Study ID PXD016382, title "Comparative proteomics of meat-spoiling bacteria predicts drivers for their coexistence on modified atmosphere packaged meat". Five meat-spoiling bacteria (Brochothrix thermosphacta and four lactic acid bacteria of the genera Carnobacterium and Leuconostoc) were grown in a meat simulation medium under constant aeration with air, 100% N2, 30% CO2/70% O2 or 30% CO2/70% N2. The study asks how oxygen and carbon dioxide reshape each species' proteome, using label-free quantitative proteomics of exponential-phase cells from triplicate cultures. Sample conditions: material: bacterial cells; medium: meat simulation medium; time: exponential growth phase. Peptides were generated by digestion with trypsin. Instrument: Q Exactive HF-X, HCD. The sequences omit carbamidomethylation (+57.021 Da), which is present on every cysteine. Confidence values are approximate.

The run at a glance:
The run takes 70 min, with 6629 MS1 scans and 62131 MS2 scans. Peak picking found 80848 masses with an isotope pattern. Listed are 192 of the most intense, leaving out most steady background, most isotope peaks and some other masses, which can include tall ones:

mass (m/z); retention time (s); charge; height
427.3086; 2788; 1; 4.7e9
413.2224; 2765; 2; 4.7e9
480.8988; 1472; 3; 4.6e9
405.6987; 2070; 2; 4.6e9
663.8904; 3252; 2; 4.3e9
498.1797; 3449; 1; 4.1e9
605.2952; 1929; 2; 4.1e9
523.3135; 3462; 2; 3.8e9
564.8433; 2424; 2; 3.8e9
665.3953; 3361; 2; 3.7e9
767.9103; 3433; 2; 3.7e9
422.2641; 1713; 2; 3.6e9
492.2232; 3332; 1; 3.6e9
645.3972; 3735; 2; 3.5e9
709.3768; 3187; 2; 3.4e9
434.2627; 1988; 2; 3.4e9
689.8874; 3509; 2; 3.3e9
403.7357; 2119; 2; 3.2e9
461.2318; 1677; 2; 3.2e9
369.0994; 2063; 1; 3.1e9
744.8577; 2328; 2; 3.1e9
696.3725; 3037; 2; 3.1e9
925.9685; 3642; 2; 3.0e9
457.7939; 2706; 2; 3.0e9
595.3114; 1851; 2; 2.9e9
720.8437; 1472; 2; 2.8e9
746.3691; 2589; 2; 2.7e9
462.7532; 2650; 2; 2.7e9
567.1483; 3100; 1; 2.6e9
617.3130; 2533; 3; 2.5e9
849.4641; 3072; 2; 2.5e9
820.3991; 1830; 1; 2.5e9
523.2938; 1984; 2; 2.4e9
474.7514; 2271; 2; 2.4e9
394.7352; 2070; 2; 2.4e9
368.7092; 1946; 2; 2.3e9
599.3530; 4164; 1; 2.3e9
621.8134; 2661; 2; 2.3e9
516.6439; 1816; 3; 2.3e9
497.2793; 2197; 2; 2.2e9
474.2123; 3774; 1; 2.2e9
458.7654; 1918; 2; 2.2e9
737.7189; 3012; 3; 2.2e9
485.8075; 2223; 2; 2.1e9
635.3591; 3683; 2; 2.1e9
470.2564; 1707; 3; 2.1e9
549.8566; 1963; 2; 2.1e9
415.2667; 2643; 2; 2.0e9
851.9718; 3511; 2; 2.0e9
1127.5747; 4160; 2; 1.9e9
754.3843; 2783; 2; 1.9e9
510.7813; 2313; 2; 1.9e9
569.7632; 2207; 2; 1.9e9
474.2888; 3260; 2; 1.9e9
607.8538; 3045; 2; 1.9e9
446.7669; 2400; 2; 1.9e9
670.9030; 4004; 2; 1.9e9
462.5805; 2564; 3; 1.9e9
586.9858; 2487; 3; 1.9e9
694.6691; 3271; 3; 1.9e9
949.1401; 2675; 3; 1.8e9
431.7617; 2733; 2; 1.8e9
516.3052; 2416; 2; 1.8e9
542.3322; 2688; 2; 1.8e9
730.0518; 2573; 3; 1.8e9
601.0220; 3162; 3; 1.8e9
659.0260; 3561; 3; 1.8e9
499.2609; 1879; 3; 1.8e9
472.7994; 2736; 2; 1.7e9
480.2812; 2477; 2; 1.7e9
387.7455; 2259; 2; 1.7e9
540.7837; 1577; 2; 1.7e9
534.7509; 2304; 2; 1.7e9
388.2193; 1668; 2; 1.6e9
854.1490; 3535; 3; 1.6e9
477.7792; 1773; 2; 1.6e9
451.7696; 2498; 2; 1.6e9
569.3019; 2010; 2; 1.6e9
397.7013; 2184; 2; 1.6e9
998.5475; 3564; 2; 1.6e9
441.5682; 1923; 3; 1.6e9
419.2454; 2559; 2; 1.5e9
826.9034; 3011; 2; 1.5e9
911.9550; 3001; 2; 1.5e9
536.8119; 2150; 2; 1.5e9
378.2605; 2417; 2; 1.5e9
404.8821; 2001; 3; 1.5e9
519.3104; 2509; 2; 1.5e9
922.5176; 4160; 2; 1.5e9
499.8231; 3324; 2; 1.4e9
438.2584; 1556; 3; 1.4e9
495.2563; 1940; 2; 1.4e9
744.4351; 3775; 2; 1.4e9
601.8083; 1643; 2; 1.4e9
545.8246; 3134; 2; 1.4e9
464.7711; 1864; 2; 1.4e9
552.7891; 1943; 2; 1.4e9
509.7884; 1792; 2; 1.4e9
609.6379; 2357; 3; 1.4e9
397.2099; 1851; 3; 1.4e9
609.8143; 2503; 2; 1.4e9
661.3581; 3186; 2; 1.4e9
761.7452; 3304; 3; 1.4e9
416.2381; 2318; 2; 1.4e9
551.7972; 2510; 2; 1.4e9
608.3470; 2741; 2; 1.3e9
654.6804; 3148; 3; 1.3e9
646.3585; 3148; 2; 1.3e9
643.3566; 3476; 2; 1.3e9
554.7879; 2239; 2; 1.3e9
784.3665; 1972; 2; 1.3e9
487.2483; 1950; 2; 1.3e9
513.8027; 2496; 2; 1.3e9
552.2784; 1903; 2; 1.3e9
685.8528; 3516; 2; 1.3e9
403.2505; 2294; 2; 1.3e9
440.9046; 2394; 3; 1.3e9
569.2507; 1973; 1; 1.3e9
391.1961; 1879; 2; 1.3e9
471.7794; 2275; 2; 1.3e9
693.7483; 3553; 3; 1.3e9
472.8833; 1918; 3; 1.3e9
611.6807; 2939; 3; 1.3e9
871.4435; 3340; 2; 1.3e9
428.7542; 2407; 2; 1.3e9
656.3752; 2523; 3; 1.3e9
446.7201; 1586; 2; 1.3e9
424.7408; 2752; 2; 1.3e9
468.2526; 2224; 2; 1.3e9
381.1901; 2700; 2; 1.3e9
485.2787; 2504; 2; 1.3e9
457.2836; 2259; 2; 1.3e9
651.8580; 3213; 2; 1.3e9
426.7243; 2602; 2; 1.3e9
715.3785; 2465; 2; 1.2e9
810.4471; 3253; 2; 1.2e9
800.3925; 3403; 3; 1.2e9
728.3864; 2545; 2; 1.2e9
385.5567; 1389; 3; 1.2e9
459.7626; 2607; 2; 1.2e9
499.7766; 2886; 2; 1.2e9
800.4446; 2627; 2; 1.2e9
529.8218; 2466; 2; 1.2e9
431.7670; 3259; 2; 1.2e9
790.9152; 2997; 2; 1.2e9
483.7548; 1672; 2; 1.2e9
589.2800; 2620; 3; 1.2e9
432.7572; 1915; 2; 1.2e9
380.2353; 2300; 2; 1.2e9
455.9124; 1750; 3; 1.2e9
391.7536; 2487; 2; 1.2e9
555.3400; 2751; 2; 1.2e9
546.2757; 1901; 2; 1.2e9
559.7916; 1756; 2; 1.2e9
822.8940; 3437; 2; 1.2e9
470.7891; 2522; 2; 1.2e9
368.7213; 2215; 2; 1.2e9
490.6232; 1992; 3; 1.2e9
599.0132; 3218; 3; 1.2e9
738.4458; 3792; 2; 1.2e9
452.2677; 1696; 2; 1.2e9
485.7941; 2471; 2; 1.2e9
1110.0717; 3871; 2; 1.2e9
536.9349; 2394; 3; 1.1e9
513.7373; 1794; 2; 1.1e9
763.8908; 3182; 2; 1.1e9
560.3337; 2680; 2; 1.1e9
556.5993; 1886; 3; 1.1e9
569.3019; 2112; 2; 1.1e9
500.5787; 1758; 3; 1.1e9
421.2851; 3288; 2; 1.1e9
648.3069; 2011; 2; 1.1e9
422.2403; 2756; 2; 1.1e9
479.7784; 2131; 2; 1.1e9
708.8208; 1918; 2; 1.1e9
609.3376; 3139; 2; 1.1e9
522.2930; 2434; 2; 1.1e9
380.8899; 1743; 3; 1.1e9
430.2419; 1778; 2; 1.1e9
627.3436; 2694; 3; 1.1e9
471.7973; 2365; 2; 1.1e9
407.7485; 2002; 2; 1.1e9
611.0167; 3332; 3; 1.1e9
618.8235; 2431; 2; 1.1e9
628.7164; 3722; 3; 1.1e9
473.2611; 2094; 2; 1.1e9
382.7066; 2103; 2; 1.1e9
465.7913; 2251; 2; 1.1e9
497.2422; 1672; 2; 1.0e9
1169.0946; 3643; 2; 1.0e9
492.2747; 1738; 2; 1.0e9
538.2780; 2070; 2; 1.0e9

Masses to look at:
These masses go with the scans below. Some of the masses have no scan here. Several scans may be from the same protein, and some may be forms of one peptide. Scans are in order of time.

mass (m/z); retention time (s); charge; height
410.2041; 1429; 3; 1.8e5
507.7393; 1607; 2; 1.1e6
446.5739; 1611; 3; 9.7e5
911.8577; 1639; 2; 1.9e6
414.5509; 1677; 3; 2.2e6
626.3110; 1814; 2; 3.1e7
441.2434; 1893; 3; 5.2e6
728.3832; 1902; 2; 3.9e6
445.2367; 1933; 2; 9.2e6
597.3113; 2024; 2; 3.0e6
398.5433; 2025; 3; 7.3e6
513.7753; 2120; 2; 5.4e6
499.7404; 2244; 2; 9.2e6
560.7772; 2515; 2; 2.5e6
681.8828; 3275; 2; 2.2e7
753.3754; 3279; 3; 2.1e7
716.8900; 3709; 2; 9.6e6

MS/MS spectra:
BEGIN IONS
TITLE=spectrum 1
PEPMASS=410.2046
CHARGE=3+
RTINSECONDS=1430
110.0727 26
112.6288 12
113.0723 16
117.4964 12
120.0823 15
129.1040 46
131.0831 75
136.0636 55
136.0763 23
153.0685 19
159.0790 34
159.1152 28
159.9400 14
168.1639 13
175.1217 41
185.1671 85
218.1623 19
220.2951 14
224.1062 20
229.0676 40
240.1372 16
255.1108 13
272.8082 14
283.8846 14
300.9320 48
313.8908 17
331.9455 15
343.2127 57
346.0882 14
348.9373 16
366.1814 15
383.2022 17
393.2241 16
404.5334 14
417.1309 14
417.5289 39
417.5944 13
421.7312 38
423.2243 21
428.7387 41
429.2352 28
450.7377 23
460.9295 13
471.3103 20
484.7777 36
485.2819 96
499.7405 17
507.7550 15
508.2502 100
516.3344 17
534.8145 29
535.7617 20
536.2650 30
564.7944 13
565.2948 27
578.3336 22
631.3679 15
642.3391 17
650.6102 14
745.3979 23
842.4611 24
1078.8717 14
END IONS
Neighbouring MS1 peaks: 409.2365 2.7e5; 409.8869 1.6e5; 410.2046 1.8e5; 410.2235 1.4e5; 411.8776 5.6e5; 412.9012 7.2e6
ID: no confident match

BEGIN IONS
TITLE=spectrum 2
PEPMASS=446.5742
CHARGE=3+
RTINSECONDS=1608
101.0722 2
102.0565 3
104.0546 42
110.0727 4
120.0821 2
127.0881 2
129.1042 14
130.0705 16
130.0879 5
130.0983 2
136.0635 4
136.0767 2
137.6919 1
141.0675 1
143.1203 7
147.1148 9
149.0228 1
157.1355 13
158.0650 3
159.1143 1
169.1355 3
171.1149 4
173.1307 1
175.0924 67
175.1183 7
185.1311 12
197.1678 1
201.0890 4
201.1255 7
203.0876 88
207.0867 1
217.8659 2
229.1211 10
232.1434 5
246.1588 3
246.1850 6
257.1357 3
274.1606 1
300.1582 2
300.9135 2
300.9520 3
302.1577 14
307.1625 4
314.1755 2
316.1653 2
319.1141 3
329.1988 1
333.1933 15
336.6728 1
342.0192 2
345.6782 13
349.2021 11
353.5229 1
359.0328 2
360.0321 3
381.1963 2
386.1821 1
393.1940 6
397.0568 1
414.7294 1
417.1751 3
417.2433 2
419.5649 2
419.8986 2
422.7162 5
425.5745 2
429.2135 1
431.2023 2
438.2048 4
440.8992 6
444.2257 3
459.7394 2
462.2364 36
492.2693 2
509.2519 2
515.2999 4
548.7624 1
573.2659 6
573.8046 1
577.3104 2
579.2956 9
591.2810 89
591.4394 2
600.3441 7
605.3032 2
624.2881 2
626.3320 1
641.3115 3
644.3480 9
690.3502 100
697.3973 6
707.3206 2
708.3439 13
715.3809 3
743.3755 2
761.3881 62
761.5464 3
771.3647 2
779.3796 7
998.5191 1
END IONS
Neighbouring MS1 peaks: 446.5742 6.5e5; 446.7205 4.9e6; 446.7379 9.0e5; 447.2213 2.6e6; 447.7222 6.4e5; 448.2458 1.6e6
ID: KLM[Oxidation]DHPPENLK
Probability: 90%
Protein: Glycosyltransferase family 4 protein (RAK27_07430, A0AAW9JV64)
Explained peaks:
imm. E: 102.0565
imm. M: 104.0546
imm. H: 110.0727
y1-H2O: 129.1042
y1-NH3: 130.0879
y1: 147.1148
y6^2+: 349.2021
parent-NH3^3+: 440.8992
y9^2+: 548.7624
y5: 600.3441
y10^2+: 605.3032
b5-NH3: 624.2881
b5: 641.3115
y6: 697.3973
Likely interfering peptide: MAVEETGR (2+, m/z 446.72): b2 203.0876, y2 232.1434, b3 302.1577, y3 333.1933, b4 431.2023, y4 462.2364, y5 591.2810, y6 690.3502, y7 761.3881

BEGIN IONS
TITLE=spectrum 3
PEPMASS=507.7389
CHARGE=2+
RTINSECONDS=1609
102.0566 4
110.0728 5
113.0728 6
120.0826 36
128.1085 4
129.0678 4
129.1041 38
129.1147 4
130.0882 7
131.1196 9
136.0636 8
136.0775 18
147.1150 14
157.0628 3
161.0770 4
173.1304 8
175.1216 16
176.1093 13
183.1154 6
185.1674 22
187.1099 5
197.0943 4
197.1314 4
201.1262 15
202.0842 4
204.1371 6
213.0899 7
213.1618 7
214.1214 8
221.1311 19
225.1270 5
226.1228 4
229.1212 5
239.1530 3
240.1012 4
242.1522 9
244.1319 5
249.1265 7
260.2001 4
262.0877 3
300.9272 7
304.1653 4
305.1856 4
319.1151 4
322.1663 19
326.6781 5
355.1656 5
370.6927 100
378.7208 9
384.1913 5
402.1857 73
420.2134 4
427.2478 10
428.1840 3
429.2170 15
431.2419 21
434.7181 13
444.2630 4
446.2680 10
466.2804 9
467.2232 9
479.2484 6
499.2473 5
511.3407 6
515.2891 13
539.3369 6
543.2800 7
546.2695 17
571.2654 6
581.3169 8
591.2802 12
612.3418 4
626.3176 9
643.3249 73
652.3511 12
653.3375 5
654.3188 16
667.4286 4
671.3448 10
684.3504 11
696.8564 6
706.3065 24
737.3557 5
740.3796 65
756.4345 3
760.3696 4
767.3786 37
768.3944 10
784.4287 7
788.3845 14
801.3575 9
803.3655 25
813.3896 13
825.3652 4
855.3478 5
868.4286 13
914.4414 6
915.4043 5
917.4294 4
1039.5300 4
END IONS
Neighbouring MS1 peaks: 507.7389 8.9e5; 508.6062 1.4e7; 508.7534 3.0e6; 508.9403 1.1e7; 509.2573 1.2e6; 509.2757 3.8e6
ID: VNM[Oxidation]FSSADK
Probability: 90%
Protein: Glycosyltransferase family 4 protein (RAK27_07430, A0AAW9JV64)
Explained peaks:
imm. F: 120.0826
y1-H2O: 129.1041
y1-NH3: 130.0882
y1: 147.1150
b2-NH3: 197.0943
b2: 214.1214
y2-H2O: 244.1319
y4: 420.2134
y6: 654.3188
y7-CH4SO: 737.3557
y7: 801.3575
y8: 915.4043

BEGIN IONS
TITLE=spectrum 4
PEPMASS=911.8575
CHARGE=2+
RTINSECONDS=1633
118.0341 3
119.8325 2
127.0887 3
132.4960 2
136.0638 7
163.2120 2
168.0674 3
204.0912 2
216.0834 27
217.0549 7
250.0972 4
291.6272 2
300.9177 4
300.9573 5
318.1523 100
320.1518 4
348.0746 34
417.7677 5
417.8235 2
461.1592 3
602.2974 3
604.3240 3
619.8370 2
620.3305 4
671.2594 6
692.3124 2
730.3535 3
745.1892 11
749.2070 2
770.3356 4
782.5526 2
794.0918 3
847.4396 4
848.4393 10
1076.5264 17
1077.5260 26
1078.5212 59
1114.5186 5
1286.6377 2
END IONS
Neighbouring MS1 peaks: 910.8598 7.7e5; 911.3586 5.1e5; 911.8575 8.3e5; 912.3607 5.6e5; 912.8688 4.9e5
ID: unassigned

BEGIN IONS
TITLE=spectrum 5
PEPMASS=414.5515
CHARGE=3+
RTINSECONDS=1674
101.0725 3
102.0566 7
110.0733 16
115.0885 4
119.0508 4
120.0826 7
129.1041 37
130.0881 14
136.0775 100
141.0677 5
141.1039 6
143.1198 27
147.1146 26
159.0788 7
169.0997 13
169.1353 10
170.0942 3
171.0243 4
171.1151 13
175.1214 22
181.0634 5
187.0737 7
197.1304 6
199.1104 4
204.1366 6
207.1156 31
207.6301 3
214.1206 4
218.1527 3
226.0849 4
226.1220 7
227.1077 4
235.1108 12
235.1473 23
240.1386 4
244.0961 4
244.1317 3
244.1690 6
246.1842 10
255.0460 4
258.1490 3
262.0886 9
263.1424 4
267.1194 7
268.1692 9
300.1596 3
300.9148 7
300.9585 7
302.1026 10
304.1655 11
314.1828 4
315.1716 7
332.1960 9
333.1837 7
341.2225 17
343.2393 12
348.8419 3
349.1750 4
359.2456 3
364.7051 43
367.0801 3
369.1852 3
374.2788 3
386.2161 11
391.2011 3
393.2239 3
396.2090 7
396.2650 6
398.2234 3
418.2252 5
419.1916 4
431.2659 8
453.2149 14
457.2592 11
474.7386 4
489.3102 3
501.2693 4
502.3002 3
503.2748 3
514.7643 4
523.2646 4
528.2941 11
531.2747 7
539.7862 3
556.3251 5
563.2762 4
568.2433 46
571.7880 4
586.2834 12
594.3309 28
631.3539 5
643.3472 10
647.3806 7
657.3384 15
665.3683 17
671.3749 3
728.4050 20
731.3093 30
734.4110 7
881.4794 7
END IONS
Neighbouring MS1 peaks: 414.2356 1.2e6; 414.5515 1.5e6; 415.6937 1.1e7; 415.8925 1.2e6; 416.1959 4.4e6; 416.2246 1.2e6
Compared with scan 3, the neutral mass is about 227.17 Da heavier. Recurring here: that scan's b2 and y1. Shifted by that mass: scan 3's y4 to 647.3806 (y6 here), y6 to 881.4794 (y8 here).
ID: VNM[Oxidation]FSSADKVK
Probability: 90%
Protein: Glycosyltransferase family 4 protein (RAK27_07430, A0AAW9JV64)
Explained peaks:
imm. F: 120.0826
y1-H2O: 129.1041
y1-NH3: 130.0881
y1: 147.1146
b2: 214.1206
y2: 246.1842
y3: 374.2788
y4: 489.3102
y9^2+: 514.7643
y10-CH4SO^2+: 539.7862
y10-NH3^2+: 563.2762
y10^2+: 571.7880
y6: 647.3806
y7: 734.4110
y8: 881.4794
Likely interfering peptide: RPGSMGPVAPNR (3+, m/z 413.56): y1 175.1214, y3 386.2161, y4 457.2592, y5 556.3251, b6 586.2834

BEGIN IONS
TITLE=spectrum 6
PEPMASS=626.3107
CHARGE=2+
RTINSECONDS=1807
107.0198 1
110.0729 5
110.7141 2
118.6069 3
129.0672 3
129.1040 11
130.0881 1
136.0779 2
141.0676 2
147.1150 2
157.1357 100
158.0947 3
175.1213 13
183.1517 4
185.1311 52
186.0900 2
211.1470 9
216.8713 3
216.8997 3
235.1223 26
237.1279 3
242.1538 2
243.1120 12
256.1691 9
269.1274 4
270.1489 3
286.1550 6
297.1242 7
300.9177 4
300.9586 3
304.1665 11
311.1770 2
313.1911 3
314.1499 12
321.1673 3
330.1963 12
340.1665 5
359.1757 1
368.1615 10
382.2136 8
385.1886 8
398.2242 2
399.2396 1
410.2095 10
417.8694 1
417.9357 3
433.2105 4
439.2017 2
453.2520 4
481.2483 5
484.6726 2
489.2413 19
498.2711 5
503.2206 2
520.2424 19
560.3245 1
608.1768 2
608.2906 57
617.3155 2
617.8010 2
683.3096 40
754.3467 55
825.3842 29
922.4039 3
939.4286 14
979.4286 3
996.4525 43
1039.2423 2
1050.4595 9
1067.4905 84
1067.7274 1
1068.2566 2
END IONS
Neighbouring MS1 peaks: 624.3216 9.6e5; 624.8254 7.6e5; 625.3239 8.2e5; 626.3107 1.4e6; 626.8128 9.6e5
ID: AIAGNAAYSEER
Probability: 99%
Protein: Glycosyltransferase family 4 protein (RAK27_07430, A0AAW9JV64)
Explained peaks:
internal AG: 129.0672
imm. Y: 136.0779
a2: 157.1357
y1-NH3: 158.0947
y1: 175.1213
b2: 185.1311
internal NA: 186.0900
internal IAG: 242.1538
internal AGN: 243.1120
b3: 256.1691
y2-H2O: 286.1550
y2: 304.1665
b4: 313.1911
internal AGNA: 314.1499
b5-NH3: 410.2095
y3: 433.2105
b6-NH3: 481.2483
b6: 498.2711
y4-NH3: 503.2206
y4: 520.2424
parent-NH3^2+: 617.8010
y5: 683.3096
y6: 754.3467
y7: 825.3842
y8-NH3: 922.4039
y8: 939.4286
y9-NH3: 979.4286
y9: 996.4525
y10-NH3: 1050.4595
y10: 1067.4905

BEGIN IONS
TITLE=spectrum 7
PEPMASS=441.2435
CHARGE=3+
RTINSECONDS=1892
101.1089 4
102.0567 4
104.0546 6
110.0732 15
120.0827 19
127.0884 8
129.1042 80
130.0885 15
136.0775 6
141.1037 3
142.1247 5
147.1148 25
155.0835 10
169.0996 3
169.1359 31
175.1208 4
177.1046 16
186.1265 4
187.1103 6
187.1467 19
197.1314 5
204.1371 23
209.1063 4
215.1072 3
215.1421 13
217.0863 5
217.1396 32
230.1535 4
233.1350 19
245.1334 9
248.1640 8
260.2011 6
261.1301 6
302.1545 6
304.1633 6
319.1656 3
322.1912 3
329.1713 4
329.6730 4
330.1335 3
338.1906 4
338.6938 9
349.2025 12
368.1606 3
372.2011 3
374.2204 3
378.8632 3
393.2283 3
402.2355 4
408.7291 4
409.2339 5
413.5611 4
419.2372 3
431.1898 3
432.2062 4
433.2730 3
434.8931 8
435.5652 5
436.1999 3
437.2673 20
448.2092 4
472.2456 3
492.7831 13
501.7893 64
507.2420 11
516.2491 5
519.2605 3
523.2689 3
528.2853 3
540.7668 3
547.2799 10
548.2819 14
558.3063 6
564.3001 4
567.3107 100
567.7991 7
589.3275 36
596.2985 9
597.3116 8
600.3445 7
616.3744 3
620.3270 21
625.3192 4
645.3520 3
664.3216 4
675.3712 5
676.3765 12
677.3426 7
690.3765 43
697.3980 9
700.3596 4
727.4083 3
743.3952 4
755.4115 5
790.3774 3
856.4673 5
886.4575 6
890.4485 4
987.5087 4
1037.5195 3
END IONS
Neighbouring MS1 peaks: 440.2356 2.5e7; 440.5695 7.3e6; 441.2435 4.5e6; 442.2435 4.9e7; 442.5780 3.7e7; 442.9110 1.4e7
Compared with scan 2, the neutral mass is about 15.99 Da lighter. Recurring here: scan 2's y1, y5, y6 and y6^2+. Moved by the same mass, divided by the ion's charge: scan 2's b5 to 625.3192, y9^2+ to 540.7668, y10^2+ to 597.3116.
ID: KLMDHPPENLK
Probability: 90%
Protein: Glycosyltransferase family 4 protein (RAK27_07430, A0AAW9JV64)
Explained peaks:
a1: 101.1089
imm. E: 102.0567
imm. M: 104.0546
imm. H: 110.0732
y1-H2O: 129.1042
y1-NH3: 130.0885
y1: 147.1148
y2: 260.2011
y6^2+: 349.2025
y7-H2O^2+: 408.7291
parent-NH3^3+: 435.5652
y9^2+: 540.7668
y10^2+: 597.3116
y5: 600.3445
b5: 625.3192
y6: 697.3980

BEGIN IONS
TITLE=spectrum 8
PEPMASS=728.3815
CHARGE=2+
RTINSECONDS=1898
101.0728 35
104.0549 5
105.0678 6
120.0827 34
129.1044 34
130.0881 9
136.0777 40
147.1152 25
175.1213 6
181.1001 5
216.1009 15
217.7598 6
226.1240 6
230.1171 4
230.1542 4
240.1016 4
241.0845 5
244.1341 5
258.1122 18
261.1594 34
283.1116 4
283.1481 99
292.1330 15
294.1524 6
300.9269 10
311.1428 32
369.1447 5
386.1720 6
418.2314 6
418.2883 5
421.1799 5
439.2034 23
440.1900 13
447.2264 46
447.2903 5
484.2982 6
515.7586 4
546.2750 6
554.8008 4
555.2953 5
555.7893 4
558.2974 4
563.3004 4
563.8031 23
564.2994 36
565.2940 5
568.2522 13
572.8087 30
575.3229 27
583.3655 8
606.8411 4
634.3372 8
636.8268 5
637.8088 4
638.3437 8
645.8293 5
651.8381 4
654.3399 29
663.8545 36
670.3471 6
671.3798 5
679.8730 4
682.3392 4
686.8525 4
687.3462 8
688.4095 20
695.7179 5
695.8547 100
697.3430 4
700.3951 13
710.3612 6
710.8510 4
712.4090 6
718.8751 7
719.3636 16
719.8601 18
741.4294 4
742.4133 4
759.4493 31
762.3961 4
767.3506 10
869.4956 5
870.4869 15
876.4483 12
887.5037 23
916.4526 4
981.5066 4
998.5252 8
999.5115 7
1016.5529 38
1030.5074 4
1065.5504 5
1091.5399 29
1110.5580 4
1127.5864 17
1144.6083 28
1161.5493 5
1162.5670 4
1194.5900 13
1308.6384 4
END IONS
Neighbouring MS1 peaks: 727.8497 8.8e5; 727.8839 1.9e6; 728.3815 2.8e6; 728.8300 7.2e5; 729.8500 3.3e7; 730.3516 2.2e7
ID: FYQEQALKGENK at M+1
Probability: 99%
Protein: Glycosyltransferase family 4 protein (RAK27_07430, A0AAW9JV64)
Explained peaks:
imm. Q: 101.0728
imm. F: 120.0827
y1-H2O: 129.1044
y1-NH3: 130.0881
imm. Y: 136.0777
y1: 147.1152
internal QE-CO: 230.1171
internal QE-H2O: 240.1016
y2-NH3: 244.1341
internal QE: 258.1122
y2: 261.1594
a2: 283.1481
internal YQ: 292.1330
b2: 311.1428
internal QEQ: 386.1720
internal YQE: 421.1799
b3: 439.2034
y4: 447.2264
y5-NH3: 558.2974
y10-H2O^2+: 563.8031
y10-NH3^2+: 564.2994
b4: 568.2522
y10^2+: 572.8087
y5: 575.3229
y11-NH3^2+: 645.8293
y11^2+: 654.3399
y6-NH3: 671.3798
y6: 688.4095
parent-H2O^2+: 718.8751
parent-NH3^2+: 719.3636
parent-NH3^2+ 13C: 719.8601
y7-H2O: 741.4294
y7-NH3: 742.4133
y7: 759.4493
b6: 767.3506
y8-H2O: 869.4956
y8-NH3: 870.4869
y8: 887.5037
y9-H2O: 998.5252
y9-NH3: 999.5115
y9: 1016.5529
b9: 1065.5504
y10-NH3: 1127.5864
y10: 1144.6083
b10: 1194.5900
b11: 1308.6384

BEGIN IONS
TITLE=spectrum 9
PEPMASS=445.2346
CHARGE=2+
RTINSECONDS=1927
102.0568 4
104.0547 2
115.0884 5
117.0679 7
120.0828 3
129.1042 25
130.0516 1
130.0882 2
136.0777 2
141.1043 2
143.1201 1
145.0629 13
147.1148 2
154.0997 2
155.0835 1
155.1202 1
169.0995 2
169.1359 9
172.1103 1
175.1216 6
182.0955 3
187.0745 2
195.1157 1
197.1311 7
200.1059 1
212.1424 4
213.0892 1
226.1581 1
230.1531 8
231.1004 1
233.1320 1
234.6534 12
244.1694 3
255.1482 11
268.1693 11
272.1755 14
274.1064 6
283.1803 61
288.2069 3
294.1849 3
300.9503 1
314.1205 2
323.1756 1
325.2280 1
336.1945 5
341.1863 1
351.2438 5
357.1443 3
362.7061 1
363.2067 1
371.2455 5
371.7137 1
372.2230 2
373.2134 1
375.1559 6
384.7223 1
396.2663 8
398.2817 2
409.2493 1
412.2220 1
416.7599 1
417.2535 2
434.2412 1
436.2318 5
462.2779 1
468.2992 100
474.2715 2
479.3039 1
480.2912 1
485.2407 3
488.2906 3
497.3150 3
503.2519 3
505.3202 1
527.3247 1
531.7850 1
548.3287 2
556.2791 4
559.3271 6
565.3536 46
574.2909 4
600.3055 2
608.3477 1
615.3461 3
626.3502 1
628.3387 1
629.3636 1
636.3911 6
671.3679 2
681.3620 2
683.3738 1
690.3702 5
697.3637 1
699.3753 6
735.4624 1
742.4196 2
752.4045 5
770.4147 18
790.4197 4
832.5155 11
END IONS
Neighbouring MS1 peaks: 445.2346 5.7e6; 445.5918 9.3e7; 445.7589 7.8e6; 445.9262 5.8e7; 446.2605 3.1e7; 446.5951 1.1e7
ID: QAMAAEIR
Probability: 90%
Protein: Glycosyltransferase family 4 protein (RAK27_07430, A0AAW9JV64)
Explained peaks:
imm. E: 102.0568
imm. M: 104.0547
a2: 172.1103
y1: 175.1216
b2-H2O: 182.0955
b2: 200.1059
y2: 288.2069
b3-NH3: 314.1205
y3: 417.2535
parent-H2O^2+: 436.2318
y4: 488.2906
y5: 559.3271
y6: 690.3702
Likely interfering peptide: SGETKPVAPPVPR (3+, m/z 445.59): b2 145.0629, y2 272.1755, b3 274.1064, y3 371.2455, b4 375.1559, y4 468.2992, b5 503.2519, y5 565.3536, b6 600.3055, y6 636.3911, b7 699.3753, y7 735.4624, b8 770.4147, y8 832.5155

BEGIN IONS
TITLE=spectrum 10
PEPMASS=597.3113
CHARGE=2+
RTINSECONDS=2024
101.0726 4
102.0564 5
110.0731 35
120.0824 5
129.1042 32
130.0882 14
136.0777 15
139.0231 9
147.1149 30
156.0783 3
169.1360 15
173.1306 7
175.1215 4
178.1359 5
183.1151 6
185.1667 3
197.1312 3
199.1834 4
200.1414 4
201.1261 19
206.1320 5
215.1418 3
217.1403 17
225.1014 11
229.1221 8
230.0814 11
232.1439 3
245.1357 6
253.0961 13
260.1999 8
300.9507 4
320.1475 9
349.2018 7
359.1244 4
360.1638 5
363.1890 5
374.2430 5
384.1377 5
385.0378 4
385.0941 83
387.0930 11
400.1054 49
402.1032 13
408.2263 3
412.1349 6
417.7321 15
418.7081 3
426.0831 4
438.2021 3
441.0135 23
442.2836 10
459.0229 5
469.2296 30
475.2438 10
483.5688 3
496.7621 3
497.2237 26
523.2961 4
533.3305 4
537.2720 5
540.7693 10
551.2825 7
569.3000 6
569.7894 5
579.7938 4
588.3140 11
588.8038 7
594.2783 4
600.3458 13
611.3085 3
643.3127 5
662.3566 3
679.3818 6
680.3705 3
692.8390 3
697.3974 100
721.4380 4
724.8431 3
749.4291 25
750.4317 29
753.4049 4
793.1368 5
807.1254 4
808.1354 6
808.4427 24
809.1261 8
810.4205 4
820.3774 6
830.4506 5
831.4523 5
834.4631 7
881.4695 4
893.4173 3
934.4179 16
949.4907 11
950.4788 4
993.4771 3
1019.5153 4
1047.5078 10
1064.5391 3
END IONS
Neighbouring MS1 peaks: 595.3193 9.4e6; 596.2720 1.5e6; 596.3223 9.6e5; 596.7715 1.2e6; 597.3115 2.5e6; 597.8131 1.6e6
Against scan 7, the neutral mass is about 128.10 Da lighter. Shared peaks include that scan's y1, y2, y5, y6, y6^2+ and y9^2+. Moved by the same mass: that scan's b5 to 497.2237 (b4 here).
ID: LMDHPPENLK
Probability: 99%
Protein: Glycosyltransferase family 4 protein (RAK27_07430, A0AAW9JV64)
Explained peaks:
imm. E: 102.0564
imm. H: 110.0731
y1-H2O: 129.1042
y1-NH3: 130.0882
y1: 147.1149
a2: 217.1403
b2: 245.1357
y2: 260.1999
y6^2+: 349.2018
b3: 360.1638
y3: 374.2430
internal MDH: 384.1377
y7^2+: 417.7321
internal PPEN: 438.2021
a4: 469.2296
y8^2+: 475.2438
b4: 497.2237
y9^2+: 540.7693
parent-NH3^2+: 588.8038
b5: 594.2783
y5: 600.3458
y6-H2O: 679.3818
y6-NH3: 680.3705
y6: 697.3974
b7: 820.3774
y7: 834.4631
b8: 934.4179
y8: 949.4907
a9: 1019.5153
b9: 1047.5078

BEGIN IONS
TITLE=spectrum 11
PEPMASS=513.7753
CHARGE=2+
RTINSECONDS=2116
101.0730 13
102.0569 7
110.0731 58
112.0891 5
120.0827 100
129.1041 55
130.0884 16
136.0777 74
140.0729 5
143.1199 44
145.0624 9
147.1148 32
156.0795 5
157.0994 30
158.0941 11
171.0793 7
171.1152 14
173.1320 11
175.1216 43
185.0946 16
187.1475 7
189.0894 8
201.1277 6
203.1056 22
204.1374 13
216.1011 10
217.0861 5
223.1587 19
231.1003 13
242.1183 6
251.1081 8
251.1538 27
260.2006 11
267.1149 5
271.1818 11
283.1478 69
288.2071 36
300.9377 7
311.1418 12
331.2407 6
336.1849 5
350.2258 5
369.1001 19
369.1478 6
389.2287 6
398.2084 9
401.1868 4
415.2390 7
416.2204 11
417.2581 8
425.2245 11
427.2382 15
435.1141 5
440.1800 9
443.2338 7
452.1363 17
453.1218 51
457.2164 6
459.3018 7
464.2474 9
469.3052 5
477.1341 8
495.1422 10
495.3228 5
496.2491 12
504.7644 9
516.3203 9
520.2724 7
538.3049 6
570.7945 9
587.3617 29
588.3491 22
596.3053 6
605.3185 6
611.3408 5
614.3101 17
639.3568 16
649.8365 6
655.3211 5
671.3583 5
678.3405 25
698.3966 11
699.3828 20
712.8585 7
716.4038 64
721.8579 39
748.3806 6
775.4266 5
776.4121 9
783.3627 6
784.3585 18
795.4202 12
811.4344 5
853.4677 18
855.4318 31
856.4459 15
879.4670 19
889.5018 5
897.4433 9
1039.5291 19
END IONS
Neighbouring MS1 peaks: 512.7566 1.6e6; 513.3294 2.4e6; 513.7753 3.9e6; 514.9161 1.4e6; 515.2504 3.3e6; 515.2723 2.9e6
ID: FYQEQALK
Probability: 70%
Protein: Glycosyltransferase family 4 protein (RAK27_07430, A0AAW9JV64), if the peptide is right
Explained peaks:
imm. Q: 101.0730
imm. E: 102.0569
imm. F: 120.0827
y1-H2O: 129.1041
y1-NH3: 130.0884
imm. Y: 136.0777
y1: 147.1148
y2: 260.2006
a2: 283.1478
b2: 311.1418
y3: 331.2407
y4: 459.3018
parent-H2O^2+: 504.7644
y5: 588.3491
y6-H2O: 698.3966
y6-NH3: 699.3828
y6: 716.4038
y7: 879.4670

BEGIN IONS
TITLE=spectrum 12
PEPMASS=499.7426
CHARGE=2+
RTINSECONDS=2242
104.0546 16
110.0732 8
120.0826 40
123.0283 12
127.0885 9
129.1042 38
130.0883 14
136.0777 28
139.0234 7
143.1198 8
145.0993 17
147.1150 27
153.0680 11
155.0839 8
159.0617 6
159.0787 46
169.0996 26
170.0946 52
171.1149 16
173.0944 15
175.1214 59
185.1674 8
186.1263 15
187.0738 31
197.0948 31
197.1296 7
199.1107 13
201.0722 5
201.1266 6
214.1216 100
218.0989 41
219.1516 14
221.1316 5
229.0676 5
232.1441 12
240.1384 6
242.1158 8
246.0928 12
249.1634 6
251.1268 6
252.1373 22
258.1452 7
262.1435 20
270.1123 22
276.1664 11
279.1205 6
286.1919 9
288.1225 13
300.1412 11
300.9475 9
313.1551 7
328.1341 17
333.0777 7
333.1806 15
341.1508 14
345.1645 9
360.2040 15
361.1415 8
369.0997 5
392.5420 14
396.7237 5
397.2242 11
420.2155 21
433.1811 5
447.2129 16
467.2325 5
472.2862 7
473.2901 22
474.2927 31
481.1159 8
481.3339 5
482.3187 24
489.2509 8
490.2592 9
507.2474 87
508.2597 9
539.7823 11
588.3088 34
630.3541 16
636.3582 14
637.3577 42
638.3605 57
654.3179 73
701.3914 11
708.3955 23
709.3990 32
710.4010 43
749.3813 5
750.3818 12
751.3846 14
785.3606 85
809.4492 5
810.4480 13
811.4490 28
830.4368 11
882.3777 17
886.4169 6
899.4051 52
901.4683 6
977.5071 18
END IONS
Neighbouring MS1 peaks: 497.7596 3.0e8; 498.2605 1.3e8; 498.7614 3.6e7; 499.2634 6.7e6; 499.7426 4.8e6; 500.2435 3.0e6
Relative to scan 3, this peptide measures about 15.99 Da lighter. The peaks in common include scan 3's b2, y1, y4 and y6. Moved by the same mass: that scan's y7 to 785.3606, y8 to 899.4051.
ID: VNMFSSADK
Probability: 99%
Protein: Glycosyltransferase family 4 protein (RAK27_07430, A0AAW9JV64)
Explained peaks:
imm. M: 104.0546
imm. F: 120.0826
y1-H2O: 129.1042
y1-NH3: 130.0883
y1: 147.1150
a2: 186.1263
b2-NH3: 197.0948
b2: 214.1216
y2: 262.1435
b3-NH3: 328.1341
y3: 333.1806
b3: 345.1645
internal SSAD: 361.1415
y4: 420.2155
y5: 507.2474
y6: 654.3179
y7: 785.3606
y8-NH3: 882.3777
y8: 899.4051

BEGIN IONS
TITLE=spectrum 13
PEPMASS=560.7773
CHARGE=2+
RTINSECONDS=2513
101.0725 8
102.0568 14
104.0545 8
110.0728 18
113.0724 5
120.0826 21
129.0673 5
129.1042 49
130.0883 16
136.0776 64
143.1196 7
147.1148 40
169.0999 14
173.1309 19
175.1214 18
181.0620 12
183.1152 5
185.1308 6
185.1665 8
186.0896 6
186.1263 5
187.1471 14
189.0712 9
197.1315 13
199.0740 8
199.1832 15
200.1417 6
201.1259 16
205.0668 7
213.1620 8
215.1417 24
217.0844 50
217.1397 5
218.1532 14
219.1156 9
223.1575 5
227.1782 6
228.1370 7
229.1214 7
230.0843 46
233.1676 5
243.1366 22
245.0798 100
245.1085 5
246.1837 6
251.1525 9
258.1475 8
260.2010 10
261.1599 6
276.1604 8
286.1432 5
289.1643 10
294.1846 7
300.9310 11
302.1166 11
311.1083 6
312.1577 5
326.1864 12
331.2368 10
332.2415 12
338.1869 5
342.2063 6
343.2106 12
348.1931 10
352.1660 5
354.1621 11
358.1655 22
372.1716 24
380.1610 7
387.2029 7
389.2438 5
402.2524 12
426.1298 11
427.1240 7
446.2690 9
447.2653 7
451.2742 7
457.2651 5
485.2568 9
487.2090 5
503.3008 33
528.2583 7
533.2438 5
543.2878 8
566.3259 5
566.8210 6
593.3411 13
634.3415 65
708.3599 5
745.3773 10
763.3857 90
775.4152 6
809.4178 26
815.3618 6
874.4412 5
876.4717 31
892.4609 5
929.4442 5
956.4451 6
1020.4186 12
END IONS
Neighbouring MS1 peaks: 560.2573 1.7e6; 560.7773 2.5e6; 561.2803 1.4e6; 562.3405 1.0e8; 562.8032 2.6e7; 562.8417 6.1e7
ID: DEIEMTINR
Probability: 99%
Protein: Glycosyltransferase family 4 protein (RAK27_07430, A0AAW9JV64)
Explained peaks:
imm. E: 102.0568
imm. M: 104.0545
y1: 175.1214
a2: 217.0844
b2: 245.0798
y2: 289.1643
b3: 358.1655
y3: 402.2524
b4: 487.2090
y4: 503.3008
y5: 634.3415
y6-H2O: 745.3773
y6: 763.3857
y7: 876.4717

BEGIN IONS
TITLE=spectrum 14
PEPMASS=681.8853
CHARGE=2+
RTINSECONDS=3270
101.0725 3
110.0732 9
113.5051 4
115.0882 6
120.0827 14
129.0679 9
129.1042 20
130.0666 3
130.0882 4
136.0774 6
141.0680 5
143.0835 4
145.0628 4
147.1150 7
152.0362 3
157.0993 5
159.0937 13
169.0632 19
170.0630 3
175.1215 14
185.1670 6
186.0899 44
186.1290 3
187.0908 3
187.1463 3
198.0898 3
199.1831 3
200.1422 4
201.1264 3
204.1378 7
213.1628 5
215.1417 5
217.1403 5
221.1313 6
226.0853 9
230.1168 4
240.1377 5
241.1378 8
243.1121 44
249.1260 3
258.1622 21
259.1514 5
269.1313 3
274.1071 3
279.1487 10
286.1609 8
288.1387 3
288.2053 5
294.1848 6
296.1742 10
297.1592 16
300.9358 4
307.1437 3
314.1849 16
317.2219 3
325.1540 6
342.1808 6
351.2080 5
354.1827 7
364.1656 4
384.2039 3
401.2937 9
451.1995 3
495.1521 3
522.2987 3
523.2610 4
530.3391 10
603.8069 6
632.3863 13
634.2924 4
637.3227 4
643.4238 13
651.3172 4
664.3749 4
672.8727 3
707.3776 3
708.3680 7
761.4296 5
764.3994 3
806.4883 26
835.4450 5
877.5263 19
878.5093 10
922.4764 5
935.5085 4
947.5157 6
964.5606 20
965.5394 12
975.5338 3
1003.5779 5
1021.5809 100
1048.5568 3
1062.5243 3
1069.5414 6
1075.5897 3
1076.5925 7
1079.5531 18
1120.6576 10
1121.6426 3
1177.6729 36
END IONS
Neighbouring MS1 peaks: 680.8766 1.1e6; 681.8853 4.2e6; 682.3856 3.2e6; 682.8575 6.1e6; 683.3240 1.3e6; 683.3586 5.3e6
ID: GQGVGSAYLELIR
Probability: 99%
Protein: Glycosyltransferase family 4 protein (RAK27_07430, A0AAW9JV64)
Explained peaks:
imm. Q: 101.0725
internal GV-CO: 129.1042
imm. Y: 136.0774
internal GS: 145.0628
internal GV: 157.0993
b2-NH3: 169.0632
y1: 175.1215
b2: 186.0899
b2 13C: 187.0908
b3-NH3: 226.0853
b3: 243.1121
y2: 288.2053
a4: 314.1849
b4-NH3: 325.1540
b4: 342.1808
y3: 401.2937
y4: 530.3391
y5: 643.4238
parent-H2O^2+: 672.8727
y6: 806.4883
y7: 877.5263
y8: 964.5606
y9-H2O: 1003.5779
y9: 1021.5809
y10: 1120.6576
y11: 1177.6729

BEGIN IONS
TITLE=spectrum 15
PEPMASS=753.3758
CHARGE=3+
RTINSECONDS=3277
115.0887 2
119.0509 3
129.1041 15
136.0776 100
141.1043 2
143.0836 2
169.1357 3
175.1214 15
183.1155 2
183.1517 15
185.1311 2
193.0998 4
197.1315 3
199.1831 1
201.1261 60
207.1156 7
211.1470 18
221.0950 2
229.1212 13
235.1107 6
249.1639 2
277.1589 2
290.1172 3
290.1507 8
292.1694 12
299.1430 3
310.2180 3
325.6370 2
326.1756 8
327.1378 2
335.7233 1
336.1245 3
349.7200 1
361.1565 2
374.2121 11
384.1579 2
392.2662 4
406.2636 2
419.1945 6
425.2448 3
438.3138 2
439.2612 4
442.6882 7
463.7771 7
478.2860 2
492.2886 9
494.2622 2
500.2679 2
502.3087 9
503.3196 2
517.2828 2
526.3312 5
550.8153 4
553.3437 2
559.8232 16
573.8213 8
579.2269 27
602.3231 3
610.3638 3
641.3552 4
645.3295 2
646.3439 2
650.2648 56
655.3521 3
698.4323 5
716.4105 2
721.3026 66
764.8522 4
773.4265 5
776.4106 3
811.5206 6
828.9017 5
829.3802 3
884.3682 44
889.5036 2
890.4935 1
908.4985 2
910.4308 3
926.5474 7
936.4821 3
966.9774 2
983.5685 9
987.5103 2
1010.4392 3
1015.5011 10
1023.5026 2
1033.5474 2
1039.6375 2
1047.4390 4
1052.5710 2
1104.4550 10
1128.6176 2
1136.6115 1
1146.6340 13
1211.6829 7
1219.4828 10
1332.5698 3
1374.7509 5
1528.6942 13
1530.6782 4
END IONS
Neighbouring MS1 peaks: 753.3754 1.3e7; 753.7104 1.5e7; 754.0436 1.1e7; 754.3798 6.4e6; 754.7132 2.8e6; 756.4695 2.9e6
ID: DLPLYKPVIDGYYAACEDR
Probability: 99%
Protein: Glycosyltransferase family 4 protein (RAK27_07430, A0AAW9JV64)
Explained peaks:
internal AA-CO: 115.0887
imm. Y: 136.0776
internal AA: 143.0836
internal PV-CO: 169.1357
y1: 175.1214
internal LP-CO: 183.1517
internal GY-CO: 193.0998
internal PV: 197.1315
a2: 201.1261
internal YA-CO: 207.1156
internal LP: 211.1470
internal GY: 221.0950
b2: 229.1212
internal YA: 235.1107
internal LY-CO: 249.1639
internal LY: 277.1589
y4^2+: 290.1172
y2: 290.1507
internal YK: 292.1694
internal YY-CO: 299.1430
internal PVI: 310.2180
y5^2+: 325.6370
b3: 326.1756
internal YY: 327.1378
internal DGY: 336.1245
y6^2+: 361.1565
internal PLY: 374.2121
internal GYY: 384.1579
y3: 419.1945
internal PVID: 425.2448
internal KPVI: 438.3138
b4: 439.2612
y7^2+: 442.6882
b8^2+: 463.7771
internal PLYK: 502.3087
y4: 579.2269
b5: 602.3231
internal PVIDGY: 645.3295
y5: 650.2648
internal PLYKPV: 698.4323
y6: 721.3026
y13^2+: 764.8522
y14^2+: 828.9017
y7: 884.3682
y15^2+: 910.4308
b8: 926.5474
y16^2+: 966.9774
y17^2+: 1015.5011
b9: 1039.6375
y8: 1047.4390
y9: 1104.4550
b11: 1211.6829
y10: 1219.4828
y11: 1332.5698
b12: 1374.7509
y13: 1528.6942

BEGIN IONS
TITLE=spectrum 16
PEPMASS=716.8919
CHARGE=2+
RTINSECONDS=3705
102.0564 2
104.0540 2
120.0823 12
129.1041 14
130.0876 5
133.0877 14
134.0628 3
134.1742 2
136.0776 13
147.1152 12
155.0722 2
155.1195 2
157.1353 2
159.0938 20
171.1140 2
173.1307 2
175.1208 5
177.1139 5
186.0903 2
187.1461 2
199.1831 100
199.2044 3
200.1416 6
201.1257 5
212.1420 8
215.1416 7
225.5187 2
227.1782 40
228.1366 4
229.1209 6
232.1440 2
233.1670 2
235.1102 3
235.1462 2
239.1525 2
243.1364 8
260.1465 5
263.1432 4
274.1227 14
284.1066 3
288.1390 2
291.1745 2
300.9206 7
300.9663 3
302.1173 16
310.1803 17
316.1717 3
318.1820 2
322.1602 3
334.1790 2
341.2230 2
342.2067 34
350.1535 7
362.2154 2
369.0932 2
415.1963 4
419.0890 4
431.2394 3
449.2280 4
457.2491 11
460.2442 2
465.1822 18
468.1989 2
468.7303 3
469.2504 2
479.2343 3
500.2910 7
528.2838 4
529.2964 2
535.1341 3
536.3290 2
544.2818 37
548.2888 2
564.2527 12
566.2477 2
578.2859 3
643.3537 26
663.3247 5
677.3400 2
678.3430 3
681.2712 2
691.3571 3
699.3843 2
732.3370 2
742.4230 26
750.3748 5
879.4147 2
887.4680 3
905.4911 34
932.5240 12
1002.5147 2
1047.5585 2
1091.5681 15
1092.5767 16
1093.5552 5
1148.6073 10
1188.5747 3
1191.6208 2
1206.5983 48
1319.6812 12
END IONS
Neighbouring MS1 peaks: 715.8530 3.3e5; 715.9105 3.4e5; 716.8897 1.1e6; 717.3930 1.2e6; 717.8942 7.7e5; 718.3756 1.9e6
ID: ILDWYVVSFYK
Probability: 99%
Protein: Glycosyltransferase family 4 protein (RAK27_07430, A0AAW9JV64)
Explained peaks:
imm. F: 120.0823
y1-H2O: 129.1041
y1-NH3: 130.0876
imm. Y: 136.0776
y1: 147.1152
imm. W: 159.0938
a2: 199.1831
internal LD-CO: 201.1257
b2: 227.1782
internal LD: 229.1209
internal SF: 235.1102
internal YV-CO: 235.1462
internal YV: 263.1432
internal DW-CO: 274.1227
internal DW: 302.1173
y2: 310.1803
internal VSF-H2O: 316.1717
internal WY-CO: 322.1602
internal VSF: 334.1790
b3: 342.2067
internal WY: 350.1535
y3: 457.2491
internal DWY: 465.1822
a4: 500.2910
b4: 528.2838
y4: 544.2818
internal DWYV: 564.2527
y5: 643.3537
b5: 691.3571
y6: 742.4230
y7-H2O: 887.4680
y7: 905.4911
y8: 1091.5681
y8 13C: 1092.5767
y9-H2O: 1188.5747
y9: 1206.5983
y10: 1319.6812

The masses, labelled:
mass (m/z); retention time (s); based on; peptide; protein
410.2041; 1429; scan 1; not assigned; -
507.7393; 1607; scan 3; VNM[Oxidation]FSSADK; Glycosyltransferase family 4 protein (A0AAW9JV64)
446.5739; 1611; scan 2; KLM[Oxidation]DHPPENLK; Glycosyltransferase family 4 protein (A0AAW9JV64)
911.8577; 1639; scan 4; not assigned; -
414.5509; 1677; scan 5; VNM[Oxidation]FSSADKVK; Glycosyltransferase family 4 protein (A0AAW9JV64)
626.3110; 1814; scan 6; AIAGNAAYSEER; Glycosyltransferase family 4 protein (A0AAW9JV64)
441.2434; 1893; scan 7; KLMDHPPENLK; Glycosyltransferase family 4 protein (A0AAW9JV64)
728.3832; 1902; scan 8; FYQEQALKGENK at M+1; Glycosyltransferase family 4 protein (A0AAW9JV64)
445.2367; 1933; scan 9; QAMAAEIR; Glycosyltransferase family 4 protein (A0AAW9JV64)
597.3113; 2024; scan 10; LMDHPPENLK; Glycosyltransferase family 4 protein (A0AAW9JV64)
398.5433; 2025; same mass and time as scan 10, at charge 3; LMDHPPENLK; Glycosyltransferase family 4 protein (A0AAW9JV64)
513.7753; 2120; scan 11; FYQEQALK (uncertain); Glycosyltransferase family 4 protein (A0AAW9JV64), if the peptide is right
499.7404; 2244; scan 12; VNMFSSADK; Glycosyltransferase family 4 protein (A0AAW9JV64)
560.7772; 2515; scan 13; DEIEMTINR; Glycosyltransferase family 4 protein (A0AAW9JV64)
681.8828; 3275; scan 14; GQGVGSAYLELIR; Glycosyltransferase family 4 protein (A0AAW9JV64)
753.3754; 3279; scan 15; DLPLYKPVIDGYYAACEDR; Glycosyltransferase family 4 protein (A0AAW9JV64)
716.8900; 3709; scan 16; ILDWYVVSFYK; Glycosyltransferase family 4 protein (A0AAW9JV64)

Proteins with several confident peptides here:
- Scans 2, 3, 5, 6, 7, 8, 9, 10, 12, 13, 14, 15 and 16: 11 peptides of Glycosyltransferase family 4 protein (RAK27_07430, A0AAW9JV64). These scans cover residues 4-27, 35-43, 96-106, 215-225, 272-298, 314-325 and 333-344 of its 352 residues. Scan 11 may belong here too.